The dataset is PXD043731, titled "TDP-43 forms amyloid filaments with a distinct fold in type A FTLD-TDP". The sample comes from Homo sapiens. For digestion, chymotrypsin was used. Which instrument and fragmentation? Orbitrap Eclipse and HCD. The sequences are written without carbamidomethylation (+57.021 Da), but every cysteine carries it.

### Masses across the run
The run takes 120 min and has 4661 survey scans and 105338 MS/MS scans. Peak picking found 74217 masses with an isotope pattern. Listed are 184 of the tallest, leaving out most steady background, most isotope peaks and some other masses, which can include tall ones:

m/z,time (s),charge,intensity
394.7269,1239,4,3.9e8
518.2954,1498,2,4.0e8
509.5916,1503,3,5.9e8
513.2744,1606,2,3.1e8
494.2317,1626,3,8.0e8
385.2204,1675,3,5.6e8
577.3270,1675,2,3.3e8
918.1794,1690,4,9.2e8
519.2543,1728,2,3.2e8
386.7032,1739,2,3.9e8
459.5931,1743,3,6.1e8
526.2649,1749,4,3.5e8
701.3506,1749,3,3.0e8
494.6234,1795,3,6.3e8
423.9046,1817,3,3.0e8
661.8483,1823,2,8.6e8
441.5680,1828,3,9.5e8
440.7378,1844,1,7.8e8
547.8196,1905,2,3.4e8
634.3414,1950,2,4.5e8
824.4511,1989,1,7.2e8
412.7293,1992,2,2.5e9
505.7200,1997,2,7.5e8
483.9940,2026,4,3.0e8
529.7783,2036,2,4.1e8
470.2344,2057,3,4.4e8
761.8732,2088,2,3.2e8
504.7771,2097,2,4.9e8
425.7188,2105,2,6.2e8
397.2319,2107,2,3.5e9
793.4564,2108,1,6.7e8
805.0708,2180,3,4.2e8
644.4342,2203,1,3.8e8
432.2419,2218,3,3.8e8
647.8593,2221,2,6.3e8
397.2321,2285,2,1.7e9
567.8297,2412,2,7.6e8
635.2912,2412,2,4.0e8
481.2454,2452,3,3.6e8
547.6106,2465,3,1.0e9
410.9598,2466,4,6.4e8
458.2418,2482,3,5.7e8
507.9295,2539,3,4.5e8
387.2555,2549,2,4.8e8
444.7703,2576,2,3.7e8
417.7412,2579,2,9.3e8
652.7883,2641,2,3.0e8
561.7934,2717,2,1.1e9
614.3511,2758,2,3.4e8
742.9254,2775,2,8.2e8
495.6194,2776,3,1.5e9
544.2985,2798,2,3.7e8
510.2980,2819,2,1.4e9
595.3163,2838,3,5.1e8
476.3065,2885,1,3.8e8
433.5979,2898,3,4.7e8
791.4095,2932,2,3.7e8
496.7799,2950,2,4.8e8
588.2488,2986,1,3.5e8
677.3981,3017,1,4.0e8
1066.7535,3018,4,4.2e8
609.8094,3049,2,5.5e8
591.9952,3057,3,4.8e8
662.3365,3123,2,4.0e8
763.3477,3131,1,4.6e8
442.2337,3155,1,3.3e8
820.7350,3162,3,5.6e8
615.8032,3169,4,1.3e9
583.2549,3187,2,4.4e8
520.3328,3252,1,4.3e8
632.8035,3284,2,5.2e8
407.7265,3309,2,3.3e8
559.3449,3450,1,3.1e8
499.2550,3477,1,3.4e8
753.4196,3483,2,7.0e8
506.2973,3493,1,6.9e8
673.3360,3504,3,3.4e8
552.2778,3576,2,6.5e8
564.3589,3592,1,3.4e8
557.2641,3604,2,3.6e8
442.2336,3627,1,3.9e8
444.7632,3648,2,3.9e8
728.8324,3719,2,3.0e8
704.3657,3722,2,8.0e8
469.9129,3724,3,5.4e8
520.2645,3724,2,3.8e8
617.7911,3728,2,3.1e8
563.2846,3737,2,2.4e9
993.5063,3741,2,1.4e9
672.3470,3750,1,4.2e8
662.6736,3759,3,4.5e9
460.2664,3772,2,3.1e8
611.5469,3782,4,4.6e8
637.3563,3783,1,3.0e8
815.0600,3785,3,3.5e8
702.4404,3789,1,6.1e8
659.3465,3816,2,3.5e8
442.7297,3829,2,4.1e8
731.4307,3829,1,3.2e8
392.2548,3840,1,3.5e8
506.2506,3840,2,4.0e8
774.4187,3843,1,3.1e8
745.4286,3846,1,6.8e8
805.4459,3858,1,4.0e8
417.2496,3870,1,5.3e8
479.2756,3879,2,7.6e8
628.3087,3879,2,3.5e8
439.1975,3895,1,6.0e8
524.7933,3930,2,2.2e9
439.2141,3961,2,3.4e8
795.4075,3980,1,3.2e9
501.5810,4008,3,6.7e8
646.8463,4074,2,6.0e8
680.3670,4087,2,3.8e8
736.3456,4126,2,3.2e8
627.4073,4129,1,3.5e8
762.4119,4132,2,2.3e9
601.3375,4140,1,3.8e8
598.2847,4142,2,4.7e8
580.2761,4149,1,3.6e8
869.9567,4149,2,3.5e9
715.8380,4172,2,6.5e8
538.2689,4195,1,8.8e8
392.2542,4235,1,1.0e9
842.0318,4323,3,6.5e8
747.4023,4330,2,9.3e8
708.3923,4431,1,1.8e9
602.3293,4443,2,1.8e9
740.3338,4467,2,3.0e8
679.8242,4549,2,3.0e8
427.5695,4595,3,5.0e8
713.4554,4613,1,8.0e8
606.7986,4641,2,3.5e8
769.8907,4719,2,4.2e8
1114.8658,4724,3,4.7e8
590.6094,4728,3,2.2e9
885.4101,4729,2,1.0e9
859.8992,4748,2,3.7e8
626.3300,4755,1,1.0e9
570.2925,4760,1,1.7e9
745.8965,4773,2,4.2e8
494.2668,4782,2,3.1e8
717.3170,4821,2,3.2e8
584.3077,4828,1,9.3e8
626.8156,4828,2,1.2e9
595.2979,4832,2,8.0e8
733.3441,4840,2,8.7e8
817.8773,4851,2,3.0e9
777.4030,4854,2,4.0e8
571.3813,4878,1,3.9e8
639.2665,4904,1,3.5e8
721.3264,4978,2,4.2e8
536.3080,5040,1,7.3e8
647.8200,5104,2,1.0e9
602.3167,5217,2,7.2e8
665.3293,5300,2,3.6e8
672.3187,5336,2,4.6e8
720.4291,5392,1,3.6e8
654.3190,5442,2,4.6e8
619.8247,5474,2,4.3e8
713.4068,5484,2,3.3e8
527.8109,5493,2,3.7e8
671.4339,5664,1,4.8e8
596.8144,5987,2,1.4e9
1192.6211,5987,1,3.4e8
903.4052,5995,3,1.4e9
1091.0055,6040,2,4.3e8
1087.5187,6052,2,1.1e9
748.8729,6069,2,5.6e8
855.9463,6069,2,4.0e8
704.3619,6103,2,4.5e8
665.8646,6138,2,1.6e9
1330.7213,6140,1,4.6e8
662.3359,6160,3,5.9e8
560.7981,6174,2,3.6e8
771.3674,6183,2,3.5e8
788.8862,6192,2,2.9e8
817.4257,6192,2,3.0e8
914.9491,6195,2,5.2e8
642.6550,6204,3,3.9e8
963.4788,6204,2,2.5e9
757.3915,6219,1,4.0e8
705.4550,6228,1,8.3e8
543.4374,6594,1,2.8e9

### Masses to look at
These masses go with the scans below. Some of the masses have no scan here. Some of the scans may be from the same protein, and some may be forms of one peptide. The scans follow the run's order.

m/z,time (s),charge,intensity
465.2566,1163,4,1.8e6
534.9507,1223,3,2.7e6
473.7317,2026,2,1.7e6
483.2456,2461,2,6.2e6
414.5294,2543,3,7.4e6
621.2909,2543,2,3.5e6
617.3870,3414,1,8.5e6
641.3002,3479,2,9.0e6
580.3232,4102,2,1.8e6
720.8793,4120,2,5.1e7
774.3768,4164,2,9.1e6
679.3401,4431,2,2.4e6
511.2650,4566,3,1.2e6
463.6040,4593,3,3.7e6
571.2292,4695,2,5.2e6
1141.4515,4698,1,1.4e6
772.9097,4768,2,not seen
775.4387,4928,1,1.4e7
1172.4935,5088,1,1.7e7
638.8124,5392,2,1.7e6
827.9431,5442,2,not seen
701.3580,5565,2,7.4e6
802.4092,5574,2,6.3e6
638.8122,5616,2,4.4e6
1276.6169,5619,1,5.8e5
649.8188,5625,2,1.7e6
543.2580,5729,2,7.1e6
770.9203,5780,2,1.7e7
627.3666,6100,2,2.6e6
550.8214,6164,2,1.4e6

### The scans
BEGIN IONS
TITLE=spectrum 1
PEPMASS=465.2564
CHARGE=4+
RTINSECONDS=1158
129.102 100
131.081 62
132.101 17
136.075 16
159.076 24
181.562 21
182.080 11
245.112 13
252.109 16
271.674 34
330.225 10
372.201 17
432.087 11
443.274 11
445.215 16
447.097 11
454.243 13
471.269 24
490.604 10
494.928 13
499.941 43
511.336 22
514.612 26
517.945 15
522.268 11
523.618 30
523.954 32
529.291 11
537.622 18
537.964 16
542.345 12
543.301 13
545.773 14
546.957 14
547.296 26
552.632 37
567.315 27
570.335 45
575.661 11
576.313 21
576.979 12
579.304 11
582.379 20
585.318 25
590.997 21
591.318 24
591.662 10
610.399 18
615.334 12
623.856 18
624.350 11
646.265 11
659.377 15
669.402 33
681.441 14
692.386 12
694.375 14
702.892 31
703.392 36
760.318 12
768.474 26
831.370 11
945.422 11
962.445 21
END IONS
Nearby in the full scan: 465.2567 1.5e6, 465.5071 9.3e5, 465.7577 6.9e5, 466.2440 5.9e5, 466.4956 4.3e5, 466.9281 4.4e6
Peptide matches:
1. SAGRVVVVKNQEHHNAL, almost certain
From: Superkiller complex protein 2 (SKIC2, Q15477)
Ions assigned: 131.081 is a2 | 132.101 is y1 | 159.076 is b2 | 372.201 is b4 | 443.274 is a5 | 454.243 is y4 | 471.269 is b5 | 514.612 is b14(3+) | 542.345 is a6 | 545.773 is y9(2+) | 552.632 is b15(3+) | 567.315 is y15(3+) | 570.335 is b6 | 576.313 is b16(3+) | 590.997 is y16(3+) | 669.402 is b7 | 694.375 is y12(2+) | 702.892 is b13(2+) | 703.392 is b13(2+) 13C | 768.474 is b8 | 831.370 is y7-NH3 | 945.422 is y8-NH3 | 962.445 is y8

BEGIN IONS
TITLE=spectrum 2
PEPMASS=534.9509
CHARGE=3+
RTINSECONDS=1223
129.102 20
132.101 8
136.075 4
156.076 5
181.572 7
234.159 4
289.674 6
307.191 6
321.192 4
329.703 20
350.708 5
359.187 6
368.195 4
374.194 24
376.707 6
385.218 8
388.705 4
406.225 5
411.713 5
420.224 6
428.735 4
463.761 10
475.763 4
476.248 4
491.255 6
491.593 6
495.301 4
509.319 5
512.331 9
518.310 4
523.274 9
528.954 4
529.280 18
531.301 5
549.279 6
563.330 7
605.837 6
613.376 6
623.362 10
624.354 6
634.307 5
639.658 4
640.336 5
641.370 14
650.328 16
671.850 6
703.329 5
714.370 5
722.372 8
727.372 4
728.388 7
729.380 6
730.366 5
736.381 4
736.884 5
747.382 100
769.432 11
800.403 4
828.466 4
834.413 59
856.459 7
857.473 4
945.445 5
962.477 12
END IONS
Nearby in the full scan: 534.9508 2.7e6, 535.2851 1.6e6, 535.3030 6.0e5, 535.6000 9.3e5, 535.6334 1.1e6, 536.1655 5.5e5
Peptide matches:
1. RKLNEQSPTRCTL, almost certain
From: Vesicle-trafficking protein SEC22b (SEC22B, O75396)
Ions assigned: 132.101 is y1 | 321.192 is b5(2+) | 374.194 is y6(2+) | 376.707 is b6-NH3(2+) | 385.218 is b6(2+) | 420.224 is b7-NH3(2+) | 428.735 is b7(2+) | 495.301 is b4-NH3 | 512.331 is b4 | 528.954 is p-H2O(3+) | 529.280 is p-NH3(3+) | 549.279 is y4 | 605.837 is b10(2+) | 613.376 is a5 | 623.362 is b5-H2O | 624.354 is b5-NH3 | 641.370 is b5 | 650.328 is y5 | 727.372 is b12-H2O(2+) | 729.380 is y6-H2O | 730.366 is y6-NH3 | 736.381 is b12(2+) | 736.884 is b12(2+) 13C | 747.382 is y6 | 769.432 is b6 | 828.466 is a7 | 834.413 is y7 | 856.459 is b7 | 945.445 is y8-NH3 | 962.477 is y8

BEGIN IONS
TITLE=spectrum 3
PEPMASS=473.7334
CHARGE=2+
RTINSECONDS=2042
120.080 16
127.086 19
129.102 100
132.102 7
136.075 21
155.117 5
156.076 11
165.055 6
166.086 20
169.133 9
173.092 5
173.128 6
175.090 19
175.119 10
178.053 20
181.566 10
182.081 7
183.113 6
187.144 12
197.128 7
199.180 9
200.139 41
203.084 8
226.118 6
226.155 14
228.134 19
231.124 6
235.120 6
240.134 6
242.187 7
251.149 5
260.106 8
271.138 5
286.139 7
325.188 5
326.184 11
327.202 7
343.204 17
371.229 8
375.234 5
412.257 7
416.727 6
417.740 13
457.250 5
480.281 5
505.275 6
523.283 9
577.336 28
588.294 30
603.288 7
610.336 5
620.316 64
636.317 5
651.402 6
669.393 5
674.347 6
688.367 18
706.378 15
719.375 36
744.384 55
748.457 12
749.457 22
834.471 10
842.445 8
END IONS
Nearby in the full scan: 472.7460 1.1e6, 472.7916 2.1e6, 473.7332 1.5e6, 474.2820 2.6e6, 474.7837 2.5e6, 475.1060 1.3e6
Peptide matches:
1. AMGVNMPAR, almost certain
From: Superkiller complex protein 2 (SKIC2, Q15477)
Ions assigned: 175.090 is a2 | 175.119 is y1 | 203.084 is b2 | 260.106 is b3 | 286.139 is y5-NH3(2+) | 326.184 is y3-NH3 | 343.204 is y3 | 588.294 is y5 | 744.384 is y7

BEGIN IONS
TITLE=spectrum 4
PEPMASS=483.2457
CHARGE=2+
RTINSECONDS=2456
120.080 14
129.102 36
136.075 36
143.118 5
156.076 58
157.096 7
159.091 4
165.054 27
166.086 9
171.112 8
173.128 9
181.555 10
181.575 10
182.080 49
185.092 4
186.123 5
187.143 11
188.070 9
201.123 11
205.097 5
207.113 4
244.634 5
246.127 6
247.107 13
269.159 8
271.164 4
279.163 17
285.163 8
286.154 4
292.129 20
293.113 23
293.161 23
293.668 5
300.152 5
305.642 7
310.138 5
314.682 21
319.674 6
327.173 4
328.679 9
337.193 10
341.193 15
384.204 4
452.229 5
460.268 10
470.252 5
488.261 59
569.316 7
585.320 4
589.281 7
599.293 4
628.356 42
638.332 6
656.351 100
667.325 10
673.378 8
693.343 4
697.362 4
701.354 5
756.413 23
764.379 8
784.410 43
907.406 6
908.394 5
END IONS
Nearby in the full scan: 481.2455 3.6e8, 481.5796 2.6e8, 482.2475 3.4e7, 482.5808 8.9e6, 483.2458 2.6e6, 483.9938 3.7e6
Peptide matches:
1. SPRFPAQY, almost certain
From: Superkiller complex protein 2 (SKIC2, Q15477)
Ions assigned: 120.080 is Imm-F | 136.075 is Imm-Y | 157.096 is a2 | 182.080 is y1 | 185.092 is b2 | 244.634 is b4(2+) | 292.129 is y2-H2O | 293.113 is y2-NH3 | 293.161 is b5(2+) | 310.138 is y2 | 319.674 is b6-H2O(2+) | 328.679 is b6(2+) | 341.193 is b3 | 460.268 is a4 | 470.252 is b4-H2O | 488.261 is b4 | 569.316 is internal PRFPA | 628.356 is a6 | 656.351 is b6 | 756.413 is a7 | 764.379 is y6-NH3 | 784.410 is b7

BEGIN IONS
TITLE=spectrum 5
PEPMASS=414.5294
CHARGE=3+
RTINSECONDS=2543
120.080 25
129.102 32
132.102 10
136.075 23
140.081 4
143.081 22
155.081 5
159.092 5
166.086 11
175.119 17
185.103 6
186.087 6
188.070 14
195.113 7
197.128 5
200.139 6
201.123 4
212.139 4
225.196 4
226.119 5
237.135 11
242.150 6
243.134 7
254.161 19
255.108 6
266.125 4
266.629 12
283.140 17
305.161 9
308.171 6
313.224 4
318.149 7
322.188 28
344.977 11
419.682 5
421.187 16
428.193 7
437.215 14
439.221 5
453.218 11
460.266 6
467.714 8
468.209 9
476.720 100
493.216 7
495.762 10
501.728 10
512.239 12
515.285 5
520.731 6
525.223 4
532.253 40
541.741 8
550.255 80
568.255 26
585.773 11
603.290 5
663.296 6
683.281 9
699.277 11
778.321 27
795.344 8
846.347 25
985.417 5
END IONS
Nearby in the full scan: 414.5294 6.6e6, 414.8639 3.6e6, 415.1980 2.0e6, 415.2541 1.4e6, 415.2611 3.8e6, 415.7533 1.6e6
Peptide matches:
1. AAPRYDMDRF, almost certain
From: NADH dehydrogenase [ubiquinone] iron-sulfur protein 7, mitochondrial (NDUFS7, O75251)
Ions assigned: 120.080 is Imm-F | 136.075 is Imm-Y | 143.081 is b2 | 166.086 is y1 | 212.139 is a3 | 305.161 is y2-NH3 | 322.188 is y2 | 437.215 is y3 | 493.216 is y7-NH3(2+) | 501.728 is y7(2+) | 532.253 is internal PRYD | 541.741 is y8-NH3(2+) | 550.255 is y8(2+) | 568.255 is y4 | 585.773 is y9(2+) | 663.296 is internal PRYDM | 683.281 is y5 | 778.321 is internal PRYDMD | 846.347 is y6 | 985.417 is y7-NH3

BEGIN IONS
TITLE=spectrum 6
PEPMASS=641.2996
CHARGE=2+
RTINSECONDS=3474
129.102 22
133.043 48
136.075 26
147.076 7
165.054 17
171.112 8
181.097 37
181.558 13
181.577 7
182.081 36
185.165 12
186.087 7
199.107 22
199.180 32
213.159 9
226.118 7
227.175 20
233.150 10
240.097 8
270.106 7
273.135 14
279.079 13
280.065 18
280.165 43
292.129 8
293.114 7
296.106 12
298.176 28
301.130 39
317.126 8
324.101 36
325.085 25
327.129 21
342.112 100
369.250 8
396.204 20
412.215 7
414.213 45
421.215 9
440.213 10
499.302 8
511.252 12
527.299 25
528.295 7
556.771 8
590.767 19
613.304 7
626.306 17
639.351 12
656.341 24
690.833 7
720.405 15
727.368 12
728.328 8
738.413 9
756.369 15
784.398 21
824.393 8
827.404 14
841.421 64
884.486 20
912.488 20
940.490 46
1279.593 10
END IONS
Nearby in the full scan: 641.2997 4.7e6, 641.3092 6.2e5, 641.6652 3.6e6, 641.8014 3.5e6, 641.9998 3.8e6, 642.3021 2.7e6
Peptide matches:
1. HYIIEQGVCY, almost certain
From: Vesicle-trafficking protein SEC22b (SEC22B, O75396)
Ions assigned: 133.043 is Imm-C(cam) | 136.075 is Imm-Y | 182.081 is y1 | 273.135 is a2 | 301.130 is b2 | 317.126 is internal GVC | 324.101 is y2-H2O | 342.112 is y2 | 396.204 is b3-H2O | 414.213 is b3 | 421.215 is b7(2+) | 499.302 is a4 | 527.299 is b4 | 656.341 is b5 | 784.398 is b6 | 824.393 is b7-NH3 | 841.421 is b7 | 912.488 is a8 | 940.490 is b8

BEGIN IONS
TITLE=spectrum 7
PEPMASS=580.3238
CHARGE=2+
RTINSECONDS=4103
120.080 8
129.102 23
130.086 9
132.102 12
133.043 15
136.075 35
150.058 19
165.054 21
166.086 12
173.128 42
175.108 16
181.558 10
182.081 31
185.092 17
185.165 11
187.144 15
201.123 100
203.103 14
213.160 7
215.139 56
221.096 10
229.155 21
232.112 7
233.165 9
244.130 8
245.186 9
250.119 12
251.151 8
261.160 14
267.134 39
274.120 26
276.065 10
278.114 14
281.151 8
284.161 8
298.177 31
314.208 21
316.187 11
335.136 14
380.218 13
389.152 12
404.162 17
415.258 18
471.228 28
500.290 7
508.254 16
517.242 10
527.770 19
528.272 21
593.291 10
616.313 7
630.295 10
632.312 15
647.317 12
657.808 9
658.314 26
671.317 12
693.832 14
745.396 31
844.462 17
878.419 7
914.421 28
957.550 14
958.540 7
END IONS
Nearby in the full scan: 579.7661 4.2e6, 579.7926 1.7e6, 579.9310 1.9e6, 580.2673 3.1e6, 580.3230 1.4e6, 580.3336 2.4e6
Peptide matches:
1. TTLVLCDKPL, almost certain
From: Superkiller complex protein 2 (SKIC2, Q15477)
Ions assigned: 132.102 is y1 | 133.043 is Imm-C(cam) | 175.108 is a2 | 185.092 is b2-H2O | 203.103 is b2 | 229.155 is y2 | 298.177 is b3-H2O | 316.187 is b3 | 415.258 is b4 | 632.312 is y5 | 745.396 is y6 | 844.462 is y7 | 957.550 is y8

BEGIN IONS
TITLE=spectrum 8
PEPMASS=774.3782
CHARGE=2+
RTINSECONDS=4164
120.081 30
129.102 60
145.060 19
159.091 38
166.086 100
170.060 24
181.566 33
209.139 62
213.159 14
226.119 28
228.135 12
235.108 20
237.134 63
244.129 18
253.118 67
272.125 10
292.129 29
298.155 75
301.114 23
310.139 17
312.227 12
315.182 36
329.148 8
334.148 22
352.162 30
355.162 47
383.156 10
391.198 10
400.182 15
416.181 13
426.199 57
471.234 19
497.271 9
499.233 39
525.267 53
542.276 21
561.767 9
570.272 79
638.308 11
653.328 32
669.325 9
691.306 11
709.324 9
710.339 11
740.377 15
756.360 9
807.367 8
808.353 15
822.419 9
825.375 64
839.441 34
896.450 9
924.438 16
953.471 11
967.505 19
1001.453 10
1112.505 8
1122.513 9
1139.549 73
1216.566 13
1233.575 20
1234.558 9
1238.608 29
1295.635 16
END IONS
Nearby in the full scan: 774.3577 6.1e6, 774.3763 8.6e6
Peptide matches:
1. WKPQEAVQGDVGSF, almost certain
From: 2-hydroxyacyl-CoA lyase 2 (ILVBL, A1L0T0)
Ions assigned: 120.081 is Imm-F | 145.060 is internal GS | 159.091 is Imm-W | 166.086 is y1 | 226.119 is internal PQ | 228.135 is internal VQ | 235.108 is y2-H2O | 244.129 is internal VGS | 253.118 is y2 | 272.125 is internal GDV | 292.129 is y3-H2O | 298.155 is b2-NH3 | 301.114 is internal QGD | 310.139 is y3 | 315.182 is b2 | 329.148 is internal QEA | 355.162 is internal PQE | 391.198 is y4-H2O | 400.182 is internal VQGD | 426.199 is internal PQEA | 525.267 is internal PQEAV | 561.767 is b10-NH3(2+) | 570.272 is b10(2+) | 653.328 is internal PQEAVQ | 691.306 is y7-H2O | 709.324 is y7 | 740.377 is b6 | 822.419 is b7-NH3 | 839.441 is b7 | 967.505 is b8 | 1122.513 is b10-NH3 | 1139.549 is b10 | 1233.575 is y12 | 1238.608 is b11 | 1295.635 is b12

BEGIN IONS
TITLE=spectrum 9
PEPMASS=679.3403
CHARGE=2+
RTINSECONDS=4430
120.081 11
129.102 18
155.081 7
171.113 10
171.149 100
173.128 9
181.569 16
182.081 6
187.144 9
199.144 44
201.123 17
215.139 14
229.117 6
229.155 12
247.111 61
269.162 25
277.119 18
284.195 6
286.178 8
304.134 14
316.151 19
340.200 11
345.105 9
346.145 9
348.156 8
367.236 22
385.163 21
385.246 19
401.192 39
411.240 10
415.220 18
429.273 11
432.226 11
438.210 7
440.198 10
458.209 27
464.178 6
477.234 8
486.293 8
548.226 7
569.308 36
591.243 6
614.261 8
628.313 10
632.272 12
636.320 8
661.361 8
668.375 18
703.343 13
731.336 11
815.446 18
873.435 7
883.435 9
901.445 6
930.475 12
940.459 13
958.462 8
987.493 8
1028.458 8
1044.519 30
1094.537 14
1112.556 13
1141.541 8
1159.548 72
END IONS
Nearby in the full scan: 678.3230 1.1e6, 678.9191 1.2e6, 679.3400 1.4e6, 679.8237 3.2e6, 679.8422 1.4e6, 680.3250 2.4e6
Peptide matches:
1. VVDGGDFVGTAAHL, almost certain
From: 2-hydroxyacyl-CoA lyase 2 (ILVBL, A1L0T0)
Ions assigned: 120.081 is Imm-F | 171.149 is a2 | 199.144 is b2 | 269.162 is y2 | 286.178 is a3 | 340.200 is y3 | 345.105 is internal DGGD | 411.240 is y4 | 569.308 is y6 | 668.375 is y7 | 815.446 is y8 | 930.475 is y9 | 987.493 is y10 | 1044.519 is y11 | 1141.541 is y12-H2O | 1159.548 is y12

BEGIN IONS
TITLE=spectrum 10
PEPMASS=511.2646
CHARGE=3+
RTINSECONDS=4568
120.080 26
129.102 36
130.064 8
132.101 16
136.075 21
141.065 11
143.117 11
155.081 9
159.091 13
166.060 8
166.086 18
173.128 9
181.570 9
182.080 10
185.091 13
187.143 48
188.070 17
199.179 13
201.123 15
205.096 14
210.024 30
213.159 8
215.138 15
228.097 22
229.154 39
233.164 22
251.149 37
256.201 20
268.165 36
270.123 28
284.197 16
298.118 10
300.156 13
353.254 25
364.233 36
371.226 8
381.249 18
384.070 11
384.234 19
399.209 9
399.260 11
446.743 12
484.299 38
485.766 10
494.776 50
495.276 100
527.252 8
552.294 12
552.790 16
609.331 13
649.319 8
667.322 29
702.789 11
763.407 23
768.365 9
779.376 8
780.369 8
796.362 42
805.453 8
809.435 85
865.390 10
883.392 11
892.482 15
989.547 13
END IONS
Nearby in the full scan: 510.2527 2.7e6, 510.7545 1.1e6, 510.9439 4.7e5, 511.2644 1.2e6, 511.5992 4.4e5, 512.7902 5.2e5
Peptide matches:
1. EWLDPSIKKTEW, highly likely
From: Cell division cycle 5-like protein (CDC5L, Q99459)
Ions assigned: 159.091 is Imm-W | 205.096 is y1 | 298.118 is b2-H2O | 485.766 is y8-H2O(2+) | 494.776 is y8(2+) | 552.294 is y9(2+)

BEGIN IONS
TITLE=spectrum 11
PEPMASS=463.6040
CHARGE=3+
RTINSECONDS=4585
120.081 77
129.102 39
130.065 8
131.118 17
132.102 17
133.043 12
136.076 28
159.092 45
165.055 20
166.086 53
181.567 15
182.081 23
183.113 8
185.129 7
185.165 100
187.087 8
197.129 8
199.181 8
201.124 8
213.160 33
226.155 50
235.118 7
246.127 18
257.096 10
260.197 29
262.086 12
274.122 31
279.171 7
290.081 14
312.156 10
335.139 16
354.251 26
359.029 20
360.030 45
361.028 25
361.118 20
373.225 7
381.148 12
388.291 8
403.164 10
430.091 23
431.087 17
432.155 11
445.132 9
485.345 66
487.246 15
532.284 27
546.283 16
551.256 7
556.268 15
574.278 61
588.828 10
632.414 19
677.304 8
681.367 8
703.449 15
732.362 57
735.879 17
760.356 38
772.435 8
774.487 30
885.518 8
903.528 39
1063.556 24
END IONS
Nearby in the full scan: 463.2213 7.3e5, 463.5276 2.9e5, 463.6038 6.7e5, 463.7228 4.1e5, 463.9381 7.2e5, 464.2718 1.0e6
Peptide matches:
1. LVLCEAAFPKKL, almost certain
From: Vesicle-trafficking protein SEC22b (SEC22B, O75396)
Ions assigned: 120.081 is Imm-F | 132.102 is y1 | 133.043 is Imm-C(cam) | 185.165 is a2 | 213.160 is b2 | 260.197 is y2 | 354.251 is internal PKK | 361.118 is internal CEA | 373.225 is internal FPK | 388.291 is y3 | 403.164 is internal LCE | 432.155 is internal CEAA | 485.345 is y4 | 532.284 is y9(2+) | 588.828 is y10(2+) | 632.414 is y5 | 703.449 is y6 | 774.487 is y7 | 885.518 is y8-H2O | 903.528 is y8 | 1063.556 is y9

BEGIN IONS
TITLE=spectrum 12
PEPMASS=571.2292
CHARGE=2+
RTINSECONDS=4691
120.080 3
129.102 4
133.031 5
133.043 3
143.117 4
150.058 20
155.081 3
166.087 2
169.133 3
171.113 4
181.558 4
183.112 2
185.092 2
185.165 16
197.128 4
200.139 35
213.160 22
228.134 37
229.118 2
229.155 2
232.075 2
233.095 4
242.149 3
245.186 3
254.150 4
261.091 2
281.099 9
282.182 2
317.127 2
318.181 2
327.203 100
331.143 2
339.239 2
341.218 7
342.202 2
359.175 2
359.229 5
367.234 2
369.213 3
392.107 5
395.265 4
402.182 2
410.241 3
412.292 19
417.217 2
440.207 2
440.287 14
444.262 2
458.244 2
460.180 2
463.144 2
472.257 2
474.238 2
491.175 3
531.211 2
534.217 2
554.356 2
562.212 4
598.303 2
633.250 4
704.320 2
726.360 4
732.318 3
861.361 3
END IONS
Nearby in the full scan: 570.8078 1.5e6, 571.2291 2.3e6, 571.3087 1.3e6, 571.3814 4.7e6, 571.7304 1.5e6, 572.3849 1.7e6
Peptide matches:
1. GLACCAVEMM, highly likely
From: NADH dehydrogenase [ubiquinone] iron-sulfur protein 7, mitochondrial (NDUFS7, O75251)
Ions assigned: 133.043 is Imm-C(cam) | 143.117 is a2 | 150.058 is y1 | 171.113 is b2 | 242.149 is b3 | 281.099 is y2 | 402.182 is b4 | 534.217 is a5 | 562.212 is b5 | 633.250 is b6 | 704.320 is a7 | 732.318 is b7 | 861.361 is b8

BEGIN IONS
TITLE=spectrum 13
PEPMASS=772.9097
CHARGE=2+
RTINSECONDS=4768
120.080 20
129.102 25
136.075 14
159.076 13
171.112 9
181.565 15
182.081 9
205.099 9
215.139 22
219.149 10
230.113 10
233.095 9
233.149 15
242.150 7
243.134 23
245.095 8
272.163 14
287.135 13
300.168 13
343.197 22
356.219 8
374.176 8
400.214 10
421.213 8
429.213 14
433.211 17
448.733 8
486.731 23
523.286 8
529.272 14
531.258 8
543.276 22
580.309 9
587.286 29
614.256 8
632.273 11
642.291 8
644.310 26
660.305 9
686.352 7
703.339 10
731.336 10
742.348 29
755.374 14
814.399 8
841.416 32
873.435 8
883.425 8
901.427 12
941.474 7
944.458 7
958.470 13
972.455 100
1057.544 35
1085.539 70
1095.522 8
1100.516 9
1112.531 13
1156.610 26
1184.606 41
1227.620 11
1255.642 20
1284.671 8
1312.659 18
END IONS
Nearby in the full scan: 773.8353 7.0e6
Peptide matches:
1. ASPRQSDVMIVAGTL, almost certain
From: NADH dehydrogenase [ubiquinone] iron-sulfur protein 7, mitochondrial (NDUFS7, O75251)
Ions assigned: 159.076 is b2 | 171.112 is internal VA | 215.139 is y2-H2O | 230.113 is internal AGT | 233.149 is y2 | 272.163 is y3-H2O | 343.197 is y4-H2O | 421.213 is b8(2+) | 486.731 is b9(2+) | 543.276 is b10(2+) | 742.348 is b7 | 841.416 is b8 | 944.458 is a9 | 972.455 is b9 | 1057.544 is a10 | 1085.539 is b10 | 1156.610 is a11 | 1184.606 is b11 | 1255.642 is b12 | 1284.671 is a13 | 1312.659 is b13

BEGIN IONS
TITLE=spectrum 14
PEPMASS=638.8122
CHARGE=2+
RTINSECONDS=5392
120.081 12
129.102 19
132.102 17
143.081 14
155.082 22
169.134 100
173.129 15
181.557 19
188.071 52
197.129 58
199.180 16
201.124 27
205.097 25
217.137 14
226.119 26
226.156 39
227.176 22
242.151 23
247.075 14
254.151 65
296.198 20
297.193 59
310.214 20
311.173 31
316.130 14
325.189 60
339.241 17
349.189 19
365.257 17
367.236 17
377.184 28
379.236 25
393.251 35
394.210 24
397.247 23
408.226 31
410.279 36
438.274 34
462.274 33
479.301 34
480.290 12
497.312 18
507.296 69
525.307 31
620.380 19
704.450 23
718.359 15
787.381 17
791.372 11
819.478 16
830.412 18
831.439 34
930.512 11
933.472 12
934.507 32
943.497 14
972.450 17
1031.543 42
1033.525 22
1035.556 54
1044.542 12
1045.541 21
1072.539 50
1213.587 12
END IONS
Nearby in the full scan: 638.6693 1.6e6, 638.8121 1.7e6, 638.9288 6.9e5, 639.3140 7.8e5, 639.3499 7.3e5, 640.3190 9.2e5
Peptide matches:
1. SGSDVIRDLEW, highly likely
From: Superkiller complex protein 2 (SKIC2, Q15477)
Ions assigned: 205.097 is y1 | 316.130 is y2-H2O | 349.189 is b7-H2O(2+) | 718.359 is y5 | 830.412 is b8 | 831.439 is y6 | 930.512 is y7 | 943.497 is b9 | 1044.542 is a10 | 1045.541 is y8 | 1072.539 is b10
Apparently also in the isolation window: AAVTDDFGRVIL/2 at m/z 638.85, with 132.102 is y1 | 143.081 is b2 | 242.151 is b3 | 704.450 is y6 | 819.478 is y7 | 934.507 is y8 | 1035.556 is y9

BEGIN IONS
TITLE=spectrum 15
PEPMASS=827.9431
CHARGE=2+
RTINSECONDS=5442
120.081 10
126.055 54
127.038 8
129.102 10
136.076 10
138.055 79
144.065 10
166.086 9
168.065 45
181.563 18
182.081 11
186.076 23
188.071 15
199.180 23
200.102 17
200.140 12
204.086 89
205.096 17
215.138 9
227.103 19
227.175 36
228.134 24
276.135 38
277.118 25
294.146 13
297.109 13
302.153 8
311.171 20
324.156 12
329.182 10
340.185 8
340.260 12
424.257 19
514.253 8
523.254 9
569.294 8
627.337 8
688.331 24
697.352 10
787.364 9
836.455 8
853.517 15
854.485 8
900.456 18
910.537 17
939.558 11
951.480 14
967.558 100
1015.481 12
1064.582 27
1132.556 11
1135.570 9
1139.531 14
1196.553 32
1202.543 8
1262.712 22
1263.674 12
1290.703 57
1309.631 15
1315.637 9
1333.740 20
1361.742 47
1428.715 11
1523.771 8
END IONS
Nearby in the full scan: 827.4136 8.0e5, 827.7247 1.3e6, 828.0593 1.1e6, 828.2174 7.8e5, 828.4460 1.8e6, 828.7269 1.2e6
Peptide matches:
1. LLLIRDEGGPPEAQF, almost certain
From: Arf-GAP with GTPase, ANK repeat and PH domain-containing protein 1 (AGAP1, Q9UPQ3)
Ions assigned: 120.081 is Imm-F | 166.086 is y1 | 199.180 is a2 | 227.175 is b2 | 276.135 is y2-H2O | 277.118 is y2-NH3 | 294.146 is y2 | 324.156 is internal PPE | 340.260 is b3 | 523.254 is internal PPEAQ | 688.331 is y6 | 853.517 is b7 | 910.537 is b8 | 939.558 is a9 | 967.558 is b9 | 1202.543 is y11 | 1262.712 is a12 | 1290.703 is b12 | 1315.637 is y12 | 1361.742 is b13 | 1428.715 is y13

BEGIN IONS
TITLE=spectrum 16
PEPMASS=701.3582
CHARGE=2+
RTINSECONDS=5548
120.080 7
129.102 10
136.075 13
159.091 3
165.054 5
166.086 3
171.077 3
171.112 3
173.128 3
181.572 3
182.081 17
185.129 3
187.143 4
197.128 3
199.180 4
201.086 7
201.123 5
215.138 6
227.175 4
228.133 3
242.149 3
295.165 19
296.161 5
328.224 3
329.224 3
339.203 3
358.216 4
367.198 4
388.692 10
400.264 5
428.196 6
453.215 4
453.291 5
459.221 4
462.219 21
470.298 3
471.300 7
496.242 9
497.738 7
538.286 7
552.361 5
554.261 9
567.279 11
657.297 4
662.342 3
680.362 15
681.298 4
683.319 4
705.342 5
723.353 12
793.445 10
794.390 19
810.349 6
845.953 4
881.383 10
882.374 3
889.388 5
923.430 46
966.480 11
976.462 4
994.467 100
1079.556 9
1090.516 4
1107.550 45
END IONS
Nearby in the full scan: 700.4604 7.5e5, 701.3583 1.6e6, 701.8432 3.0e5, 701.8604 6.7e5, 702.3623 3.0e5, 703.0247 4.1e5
Peptide matches:
1. IPGCPPTAEALLY, almost certain
From: NADH dehydrogenase [ubiquinone] iron-sulfur protein 7, mitochondrial (NDUFS7, O75251)
Ions assigned: 136.075 is Imm-Y | 182.081 is y1 | 185.129 is internal AL | 199.180 is internal LL-CO | 201.086 is internal AE | 227.175 is internal LL | 295.165 is y2 | 296.161 is internal PPT | 367.198 is internal PPTA | 428.196 is b4 | 496.242 is internal PPTAE | 567.279 is internal PPTAEA | 705.342 is b7-H2O | 723.353 is b7 | 794.390 is b8 | 923.430 is b9 | 976.462 is b10-H2O | 994.467 is b10 | 1079.556 is a11 | 1107.550 is b11

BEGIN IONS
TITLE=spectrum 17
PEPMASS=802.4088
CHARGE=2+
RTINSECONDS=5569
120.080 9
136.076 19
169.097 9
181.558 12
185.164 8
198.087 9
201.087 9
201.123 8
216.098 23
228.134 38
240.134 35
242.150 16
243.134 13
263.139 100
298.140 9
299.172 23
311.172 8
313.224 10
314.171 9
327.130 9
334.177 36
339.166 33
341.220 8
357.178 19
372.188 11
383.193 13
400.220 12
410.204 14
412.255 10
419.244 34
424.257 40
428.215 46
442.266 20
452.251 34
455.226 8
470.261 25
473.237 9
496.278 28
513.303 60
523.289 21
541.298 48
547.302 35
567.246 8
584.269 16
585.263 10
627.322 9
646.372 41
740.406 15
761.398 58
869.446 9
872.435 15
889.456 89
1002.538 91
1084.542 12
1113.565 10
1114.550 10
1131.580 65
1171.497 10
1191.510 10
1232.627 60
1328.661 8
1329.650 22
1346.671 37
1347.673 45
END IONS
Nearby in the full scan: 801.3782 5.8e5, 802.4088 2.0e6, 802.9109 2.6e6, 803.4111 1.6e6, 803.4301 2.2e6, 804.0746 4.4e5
Peptide matches:
1. GSINTELQDVQRIM, almost certain
From: Vesicle-trafficking protein SEC22b (SEC22B, O75396)
Ions assigned: 198.087 is internal NT-H2O | 201.123 is internal SI | 216.098 is internal NT | 228.134 is internal IN | 240.134 is b3-H2O | 242.150 is internal LQ | 243.134 is internal EL | 263.139 is y2 | 357.178 is internal LQD | 372.188 is b4 | 419.244 is y3 | 455.226 is b5-H2O | 473.237 is b5 | 547.302 is y4 | 584.269 is b6-H2O | 646.372 is y5 | 761.398 is y6 | 872.435 is y7-NH3 | 889.456 is y7 | 1002.538 is y8 | 1113.565 is y9-H2O | 1114.550 is y9-NH3 | 1131.580 is y9 | 1232.627 is y10 | 1328.661 is y11-H2O | 1329.650 is y11-NH3 | 1346.671 is y11 | 1347.673 is y11 13C

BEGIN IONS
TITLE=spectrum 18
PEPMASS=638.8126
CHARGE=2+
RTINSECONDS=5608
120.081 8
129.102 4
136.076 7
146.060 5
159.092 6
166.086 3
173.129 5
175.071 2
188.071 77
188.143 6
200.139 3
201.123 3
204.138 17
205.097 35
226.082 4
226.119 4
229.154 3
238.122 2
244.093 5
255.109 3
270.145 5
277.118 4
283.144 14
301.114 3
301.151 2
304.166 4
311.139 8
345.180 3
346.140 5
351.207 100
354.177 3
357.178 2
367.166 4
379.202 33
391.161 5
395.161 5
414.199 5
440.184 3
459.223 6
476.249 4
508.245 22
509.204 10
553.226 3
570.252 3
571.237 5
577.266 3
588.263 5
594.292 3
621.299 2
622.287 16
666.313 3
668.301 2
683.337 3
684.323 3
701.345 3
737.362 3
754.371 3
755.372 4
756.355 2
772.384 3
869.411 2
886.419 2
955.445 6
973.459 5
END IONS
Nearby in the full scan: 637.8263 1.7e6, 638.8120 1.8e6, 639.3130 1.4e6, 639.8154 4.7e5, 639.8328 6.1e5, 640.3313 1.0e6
Peptide matches:
1. SSIGNELANSVW, almost certain
From: Arf-GAP with GTPase, ANK repeat and PH domain-containing protein 1 (AGAP1, Q9UPQ3)
Ions assigned: 159.092 is Imm-W | 175.071 is b2 | 205.097 is y1 | 270.145 is b3-H2O | 301.114 is internal GNE | 301.151 is internal NSV | 304.166 is y2 | 345.180 is b4 | 357.178 is internal NEL | 414.199 is internal IGNE | 459.223 is b5 | 570.252 is b6-H2O | 571.237 is b6-NH3 | 588.263 is b6 | 683.337 is b7-H2O | 684.323 is b7-NH3 | 701.345 is b7 | 754.371 is b8-H2O | 772.384 is b8 | 886.419 is b9 | 955.445 is b10-H2O | 973.459 is b10

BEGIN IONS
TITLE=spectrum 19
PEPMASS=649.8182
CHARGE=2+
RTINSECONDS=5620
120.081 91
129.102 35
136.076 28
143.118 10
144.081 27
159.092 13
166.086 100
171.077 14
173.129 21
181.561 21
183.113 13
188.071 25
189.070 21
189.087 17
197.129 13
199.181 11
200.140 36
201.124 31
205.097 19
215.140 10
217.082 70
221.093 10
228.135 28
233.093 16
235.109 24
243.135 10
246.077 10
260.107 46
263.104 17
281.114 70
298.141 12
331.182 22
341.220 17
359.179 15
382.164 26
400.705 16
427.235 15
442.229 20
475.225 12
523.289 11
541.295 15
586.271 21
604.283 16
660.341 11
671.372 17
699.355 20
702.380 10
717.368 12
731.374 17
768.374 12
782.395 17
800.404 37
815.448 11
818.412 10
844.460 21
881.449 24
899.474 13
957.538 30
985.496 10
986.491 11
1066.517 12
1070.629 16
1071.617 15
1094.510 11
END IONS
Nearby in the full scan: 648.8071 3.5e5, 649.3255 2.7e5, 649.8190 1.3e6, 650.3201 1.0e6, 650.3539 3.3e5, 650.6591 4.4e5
Peptide matches:
1. MGAVSGTLTVTDF, almost certain
From: Phosphatidylinositol-3-phosphate phosphatase MTMR1 (MTMR1, Q13613)
Ions assigned: 120.081 is Imm-F | 166.086 is y1 | 189.070 is b2 | 228.135 is internal GAV | 260.107 is b3 | 263.104 is y2-H2O | 281.114 is y2 | 331.182 is a4 | 359.179 is b4 | 382.164 is y3 | 586.271 is b7-H2O | 604.283 is b7 | 699.355 is b8-H2O | 717.368 is b8 | 800.404 is b9-H2O | 818.412 is b9 | 899.474 is b10-H2O

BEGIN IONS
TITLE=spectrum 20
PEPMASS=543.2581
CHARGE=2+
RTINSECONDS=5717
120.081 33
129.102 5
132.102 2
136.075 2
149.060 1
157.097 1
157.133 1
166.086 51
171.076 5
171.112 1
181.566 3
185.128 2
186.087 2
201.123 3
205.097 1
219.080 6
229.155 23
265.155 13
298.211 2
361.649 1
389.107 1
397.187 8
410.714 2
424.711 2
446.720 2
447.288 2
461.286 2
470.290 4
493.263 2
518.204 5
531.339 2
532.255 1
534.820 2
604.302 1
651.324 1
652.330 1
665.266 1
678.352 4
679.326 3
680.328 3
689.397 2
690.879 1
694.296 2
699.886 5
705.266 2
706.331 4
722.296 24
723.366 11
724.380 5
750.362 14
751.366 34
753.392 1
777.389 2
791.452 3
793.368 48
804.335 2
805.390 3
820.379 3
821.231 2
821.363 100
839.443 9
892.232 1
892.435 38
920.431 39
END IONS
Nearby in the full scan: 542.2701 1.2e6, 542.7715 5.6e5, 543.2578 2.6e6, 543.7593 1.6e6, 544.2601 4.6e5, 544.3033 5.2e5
Peptide matches:
1. DMDRFGVVF, almost certain
From: NADH dehydrogenase [ubiquinone] iron-sulfur protein 7, mitochondrial (NDUFS7, O75251)
Ions assigned: 120.081 is Imm-F | 129.102 is internal GV-CO | 157.097 is internal GV | 166.086 is y1 | 205.097 is internal FG | 219.080 is a2 | 265.155 is y2 | 361.649 is b6(2+) | 518.204 is b4 | 665.266 is b5 | 694.296 is a6 | 705.266 is b6-NH3 | 722.296 is b6 | 793.368 is a7 | 804.335 is b7-NH3 | 821.363 is b7 | 839.443 is y7 | 892.435 is a8 | 920.431 is b8

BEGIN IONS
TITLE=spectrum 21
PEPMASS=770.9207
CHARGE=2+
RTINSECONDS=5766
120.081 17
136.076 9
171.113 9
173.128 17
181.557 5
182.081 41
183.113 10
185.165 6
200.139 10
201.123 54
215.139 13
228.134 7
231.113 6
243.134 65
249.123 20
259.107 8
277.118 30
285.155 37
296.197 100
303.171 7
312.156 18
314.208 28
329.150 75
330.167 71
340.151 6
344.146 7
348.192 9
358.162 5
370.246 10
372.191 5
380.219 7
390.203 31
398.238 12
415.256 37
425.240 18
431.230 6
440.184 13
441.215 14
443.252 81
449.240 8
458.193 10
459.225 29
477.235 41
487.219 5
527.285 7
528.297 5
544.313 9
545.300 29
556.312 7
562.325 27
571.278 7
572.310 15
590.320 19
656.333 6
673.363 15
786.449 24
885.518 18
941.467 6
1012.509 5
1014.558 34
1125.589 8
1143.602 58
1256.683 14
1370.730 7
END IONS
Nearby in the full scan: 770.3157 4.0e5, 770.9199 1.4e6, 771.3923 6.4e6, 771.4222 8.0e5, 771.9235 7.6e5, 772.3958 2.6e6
Peptide matches:
1. VANIEEVLQRGEAL, almost certain
From: Vesicle-trafficking protein SEC22b (SEC22B, O75396)
Ions assigned: 171.113 is b2 | 285.155 is b3 | 340.151 is internal EEV-H2O | 358.162 is internal EEV | 370.246 is a4 | 398.238 is b4 | 527.285 is b5 | 545.300 is y5 | 572.310 is y10(2+) | 656.333 is b6 | 673.363 is y6 | 786.449 is y7 | 885.518 is y8 | 1014.558 is y9 | 1125.589 is y10-H2O | 1143.602 is y10 | 1256.683 is y11 | 1370.730 is y12

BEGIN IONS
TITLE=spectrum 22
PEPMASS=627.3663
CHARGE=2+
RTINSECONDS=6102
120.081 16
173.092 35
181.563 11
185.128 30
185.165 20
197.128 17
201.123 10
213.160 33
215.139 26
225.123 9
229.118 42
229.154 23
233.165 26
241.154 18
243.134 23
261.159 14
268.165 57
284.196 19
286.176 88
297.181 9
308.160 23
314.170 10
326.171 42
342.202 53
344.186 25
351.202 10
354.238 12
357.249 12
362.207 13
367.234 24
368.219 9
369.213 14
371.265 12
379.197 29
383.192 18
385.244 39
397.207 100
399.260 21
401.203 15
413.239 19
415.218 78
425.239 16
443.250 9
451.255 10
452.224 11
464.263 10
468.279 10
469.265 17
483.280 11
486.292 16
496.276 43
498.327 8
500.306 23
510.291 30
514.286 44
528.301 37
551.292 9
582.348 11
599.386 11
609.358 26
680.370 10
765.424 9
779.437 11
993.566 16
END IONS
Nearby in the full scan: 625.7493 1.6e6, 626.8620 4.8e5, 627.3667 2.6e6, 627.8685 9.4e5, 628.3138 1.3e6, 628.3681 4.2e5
Peptide matches:
1. IFTLVGGHISPL, highly likely
From: 2-hydroxyacyl-CoA lyase 2 (ILVBL, A1L0T0)
Ions assigned: 120.081 is Imm-F | 229.154 is y2 | 233.165 is a2 | 261.159 is b2 | 362.207 is b3 | 413.239 is b8(2+) | 680.370 is y7 | 779.437 is y8 | 993.566 is y10

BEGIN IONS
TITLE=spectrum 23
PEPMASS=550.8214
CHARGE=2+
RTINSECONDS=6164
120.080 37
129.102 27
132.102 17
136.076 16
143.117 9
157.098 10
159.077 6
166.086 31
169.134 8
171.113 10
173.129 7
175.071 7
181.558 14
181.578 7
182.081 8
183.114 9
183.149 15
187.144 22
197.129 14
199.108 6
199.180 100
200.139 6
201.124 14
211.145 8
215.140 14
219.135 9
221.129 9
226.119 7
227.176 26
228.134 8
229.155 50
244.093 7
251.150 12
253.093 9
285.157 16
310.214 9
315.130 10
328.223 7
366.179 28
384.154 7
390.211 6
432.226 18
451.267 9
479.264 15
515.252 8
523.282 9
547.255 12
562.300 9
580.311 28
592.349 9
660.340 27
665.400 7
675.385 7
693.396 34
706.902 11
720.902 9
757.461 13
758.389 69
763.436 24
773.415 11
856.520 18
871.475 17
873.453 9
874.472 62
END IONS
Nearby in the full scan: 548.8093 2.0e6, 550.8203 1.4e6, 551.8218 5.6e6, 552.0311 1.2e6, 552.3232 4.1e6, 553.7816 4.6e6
Peptide matches:
1. LITILDHLY, almost certain
From: Phosphatidylinositol-3-phosphate phosphatase MTMR1 (MTMR1, Q13613) (or a close relative)
Ions assigned: 136.076 is Imm-Y | 182.081 is y1 | 199.180 is a2 | 227.176 is b2 | 310.214 is b3-H2O | 328.223 is b3 | 366.179 is internal LDH | 432.226 is y3 | 479.264 is internal ILDH | 547.255 is y4 | 660.340 is y5 | 773.415 is y6 | 874.472 is y7

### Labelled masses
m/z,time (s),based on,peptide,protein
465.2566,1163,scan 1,SAGRVVVVKNQEHHNAL,SKIC2
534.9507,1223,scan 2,RKLNEQSPTRCTL,SEC22B
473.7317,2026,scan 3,AMGVNMPAR,SKIC2
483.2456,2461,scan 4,SPRFPAQY,SKIC2
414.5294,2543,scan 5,AAPRYDMDRF,NDUFS7
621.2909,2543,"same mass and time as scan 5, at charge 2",AAPRYDMDRF,NDUFS7
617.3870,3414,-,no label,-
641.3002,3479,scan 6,HYIIEQGVCY,SEC22B
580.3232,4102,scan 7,TTLVLCDKPL,SKIC2
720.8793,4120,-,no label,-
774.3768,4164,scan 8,WKPQEAVQGDVGSF,ILVBL
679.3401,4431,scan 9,VVDGGDFVGTAAHL,ILVBL
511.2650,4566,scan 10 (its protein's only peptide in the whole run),EWLDPSIKKTEW,CDC5L (rests on one peptide)
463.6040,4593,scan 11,LVLCEAAFPKKL,SEC22B
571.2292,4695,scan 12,GLACCAVEMM,NDUFS7
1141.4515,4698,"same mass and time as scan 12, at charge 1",GLACCAVEMM,NDUFS7
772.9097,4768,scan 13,ASPRQSDVMIVAGTL,NDUFS7
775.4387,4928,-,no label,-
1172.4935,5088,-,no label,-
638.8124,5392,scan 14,SGSDVIRDLEW,SKIC2
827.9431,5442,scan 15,LLLIRDEGGPPEAQF,AGAP1
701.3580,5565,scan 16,IPGCPPTAEALLY,NDUFS7
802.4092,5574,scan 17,GSINTELQDVQRIM,SEC22B
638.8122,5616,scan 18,SSIGNELANSVW,AGAP1
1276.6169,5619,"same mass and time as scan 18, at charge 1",SSIGNELANSVW,AGAP1
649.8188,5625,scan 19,MGAVSGTLTVTDF,MTMR1
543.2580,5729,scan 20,DMDRFGVVF,NDUFS7
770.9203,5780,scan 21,VANIEEVLQRGEAL,SEC22B
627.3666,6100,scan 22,IFTLVGGHISPL,ILVBL
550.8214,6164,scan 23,LITILDHLY,MTMR1 (or a close relative)

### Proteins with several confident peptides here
- Scans 1, 3, 4, 7 and 14: 5 peptides of Superkiller complex protein 2 (SKIC2, Q15477). These scans cover residues 409-419, 666-674, 840-856, 872-881 and 1017-1024 of its 1246 residues.
- Scans 2, 6, 11, 17 and 21: 5 peptides of Vesicle-trafficking protein SEC22b (SEC22B, O75396). These scans cover residues 42-54, 62-83 and 136-163 of its 215 residues.
- Scans 5, 12, 13, 16 and 20: 5 peptides of NADH dehydrogenase [ubiquinone] iron-sulfur protein 7, mitochondrial (NDUFS7, O75251). These scans cover residues 85-94, 97-110, 112-126 and 180-192 of its 213 residues.
- Scans 8, 9 and 22: 3 peptides of 2-hydroxyacyl-CoA lyase 2 (ILVBL, A1L0T0). These scans cover residues 70-81, 388-401 and 465-478 of its 632 residues.
- Scans 15 and 18: 2 peptides of Arf-GAP with GTPase, ANK repeat and PH domain-containing protein 1 (AGAP1, Q9UPQ3). These scans cover residues 119-133 and 678-689 of its 857 residues.
- Scans 19 and 23: 2 peptides of Phosphatidylinositol-3-phosphate phosphatase MTMR1 (MTMR1, Q13613). These scans cover residues 120-132 and 526-534 of its 665 residues. 1 of the peptides could also come from a close relative.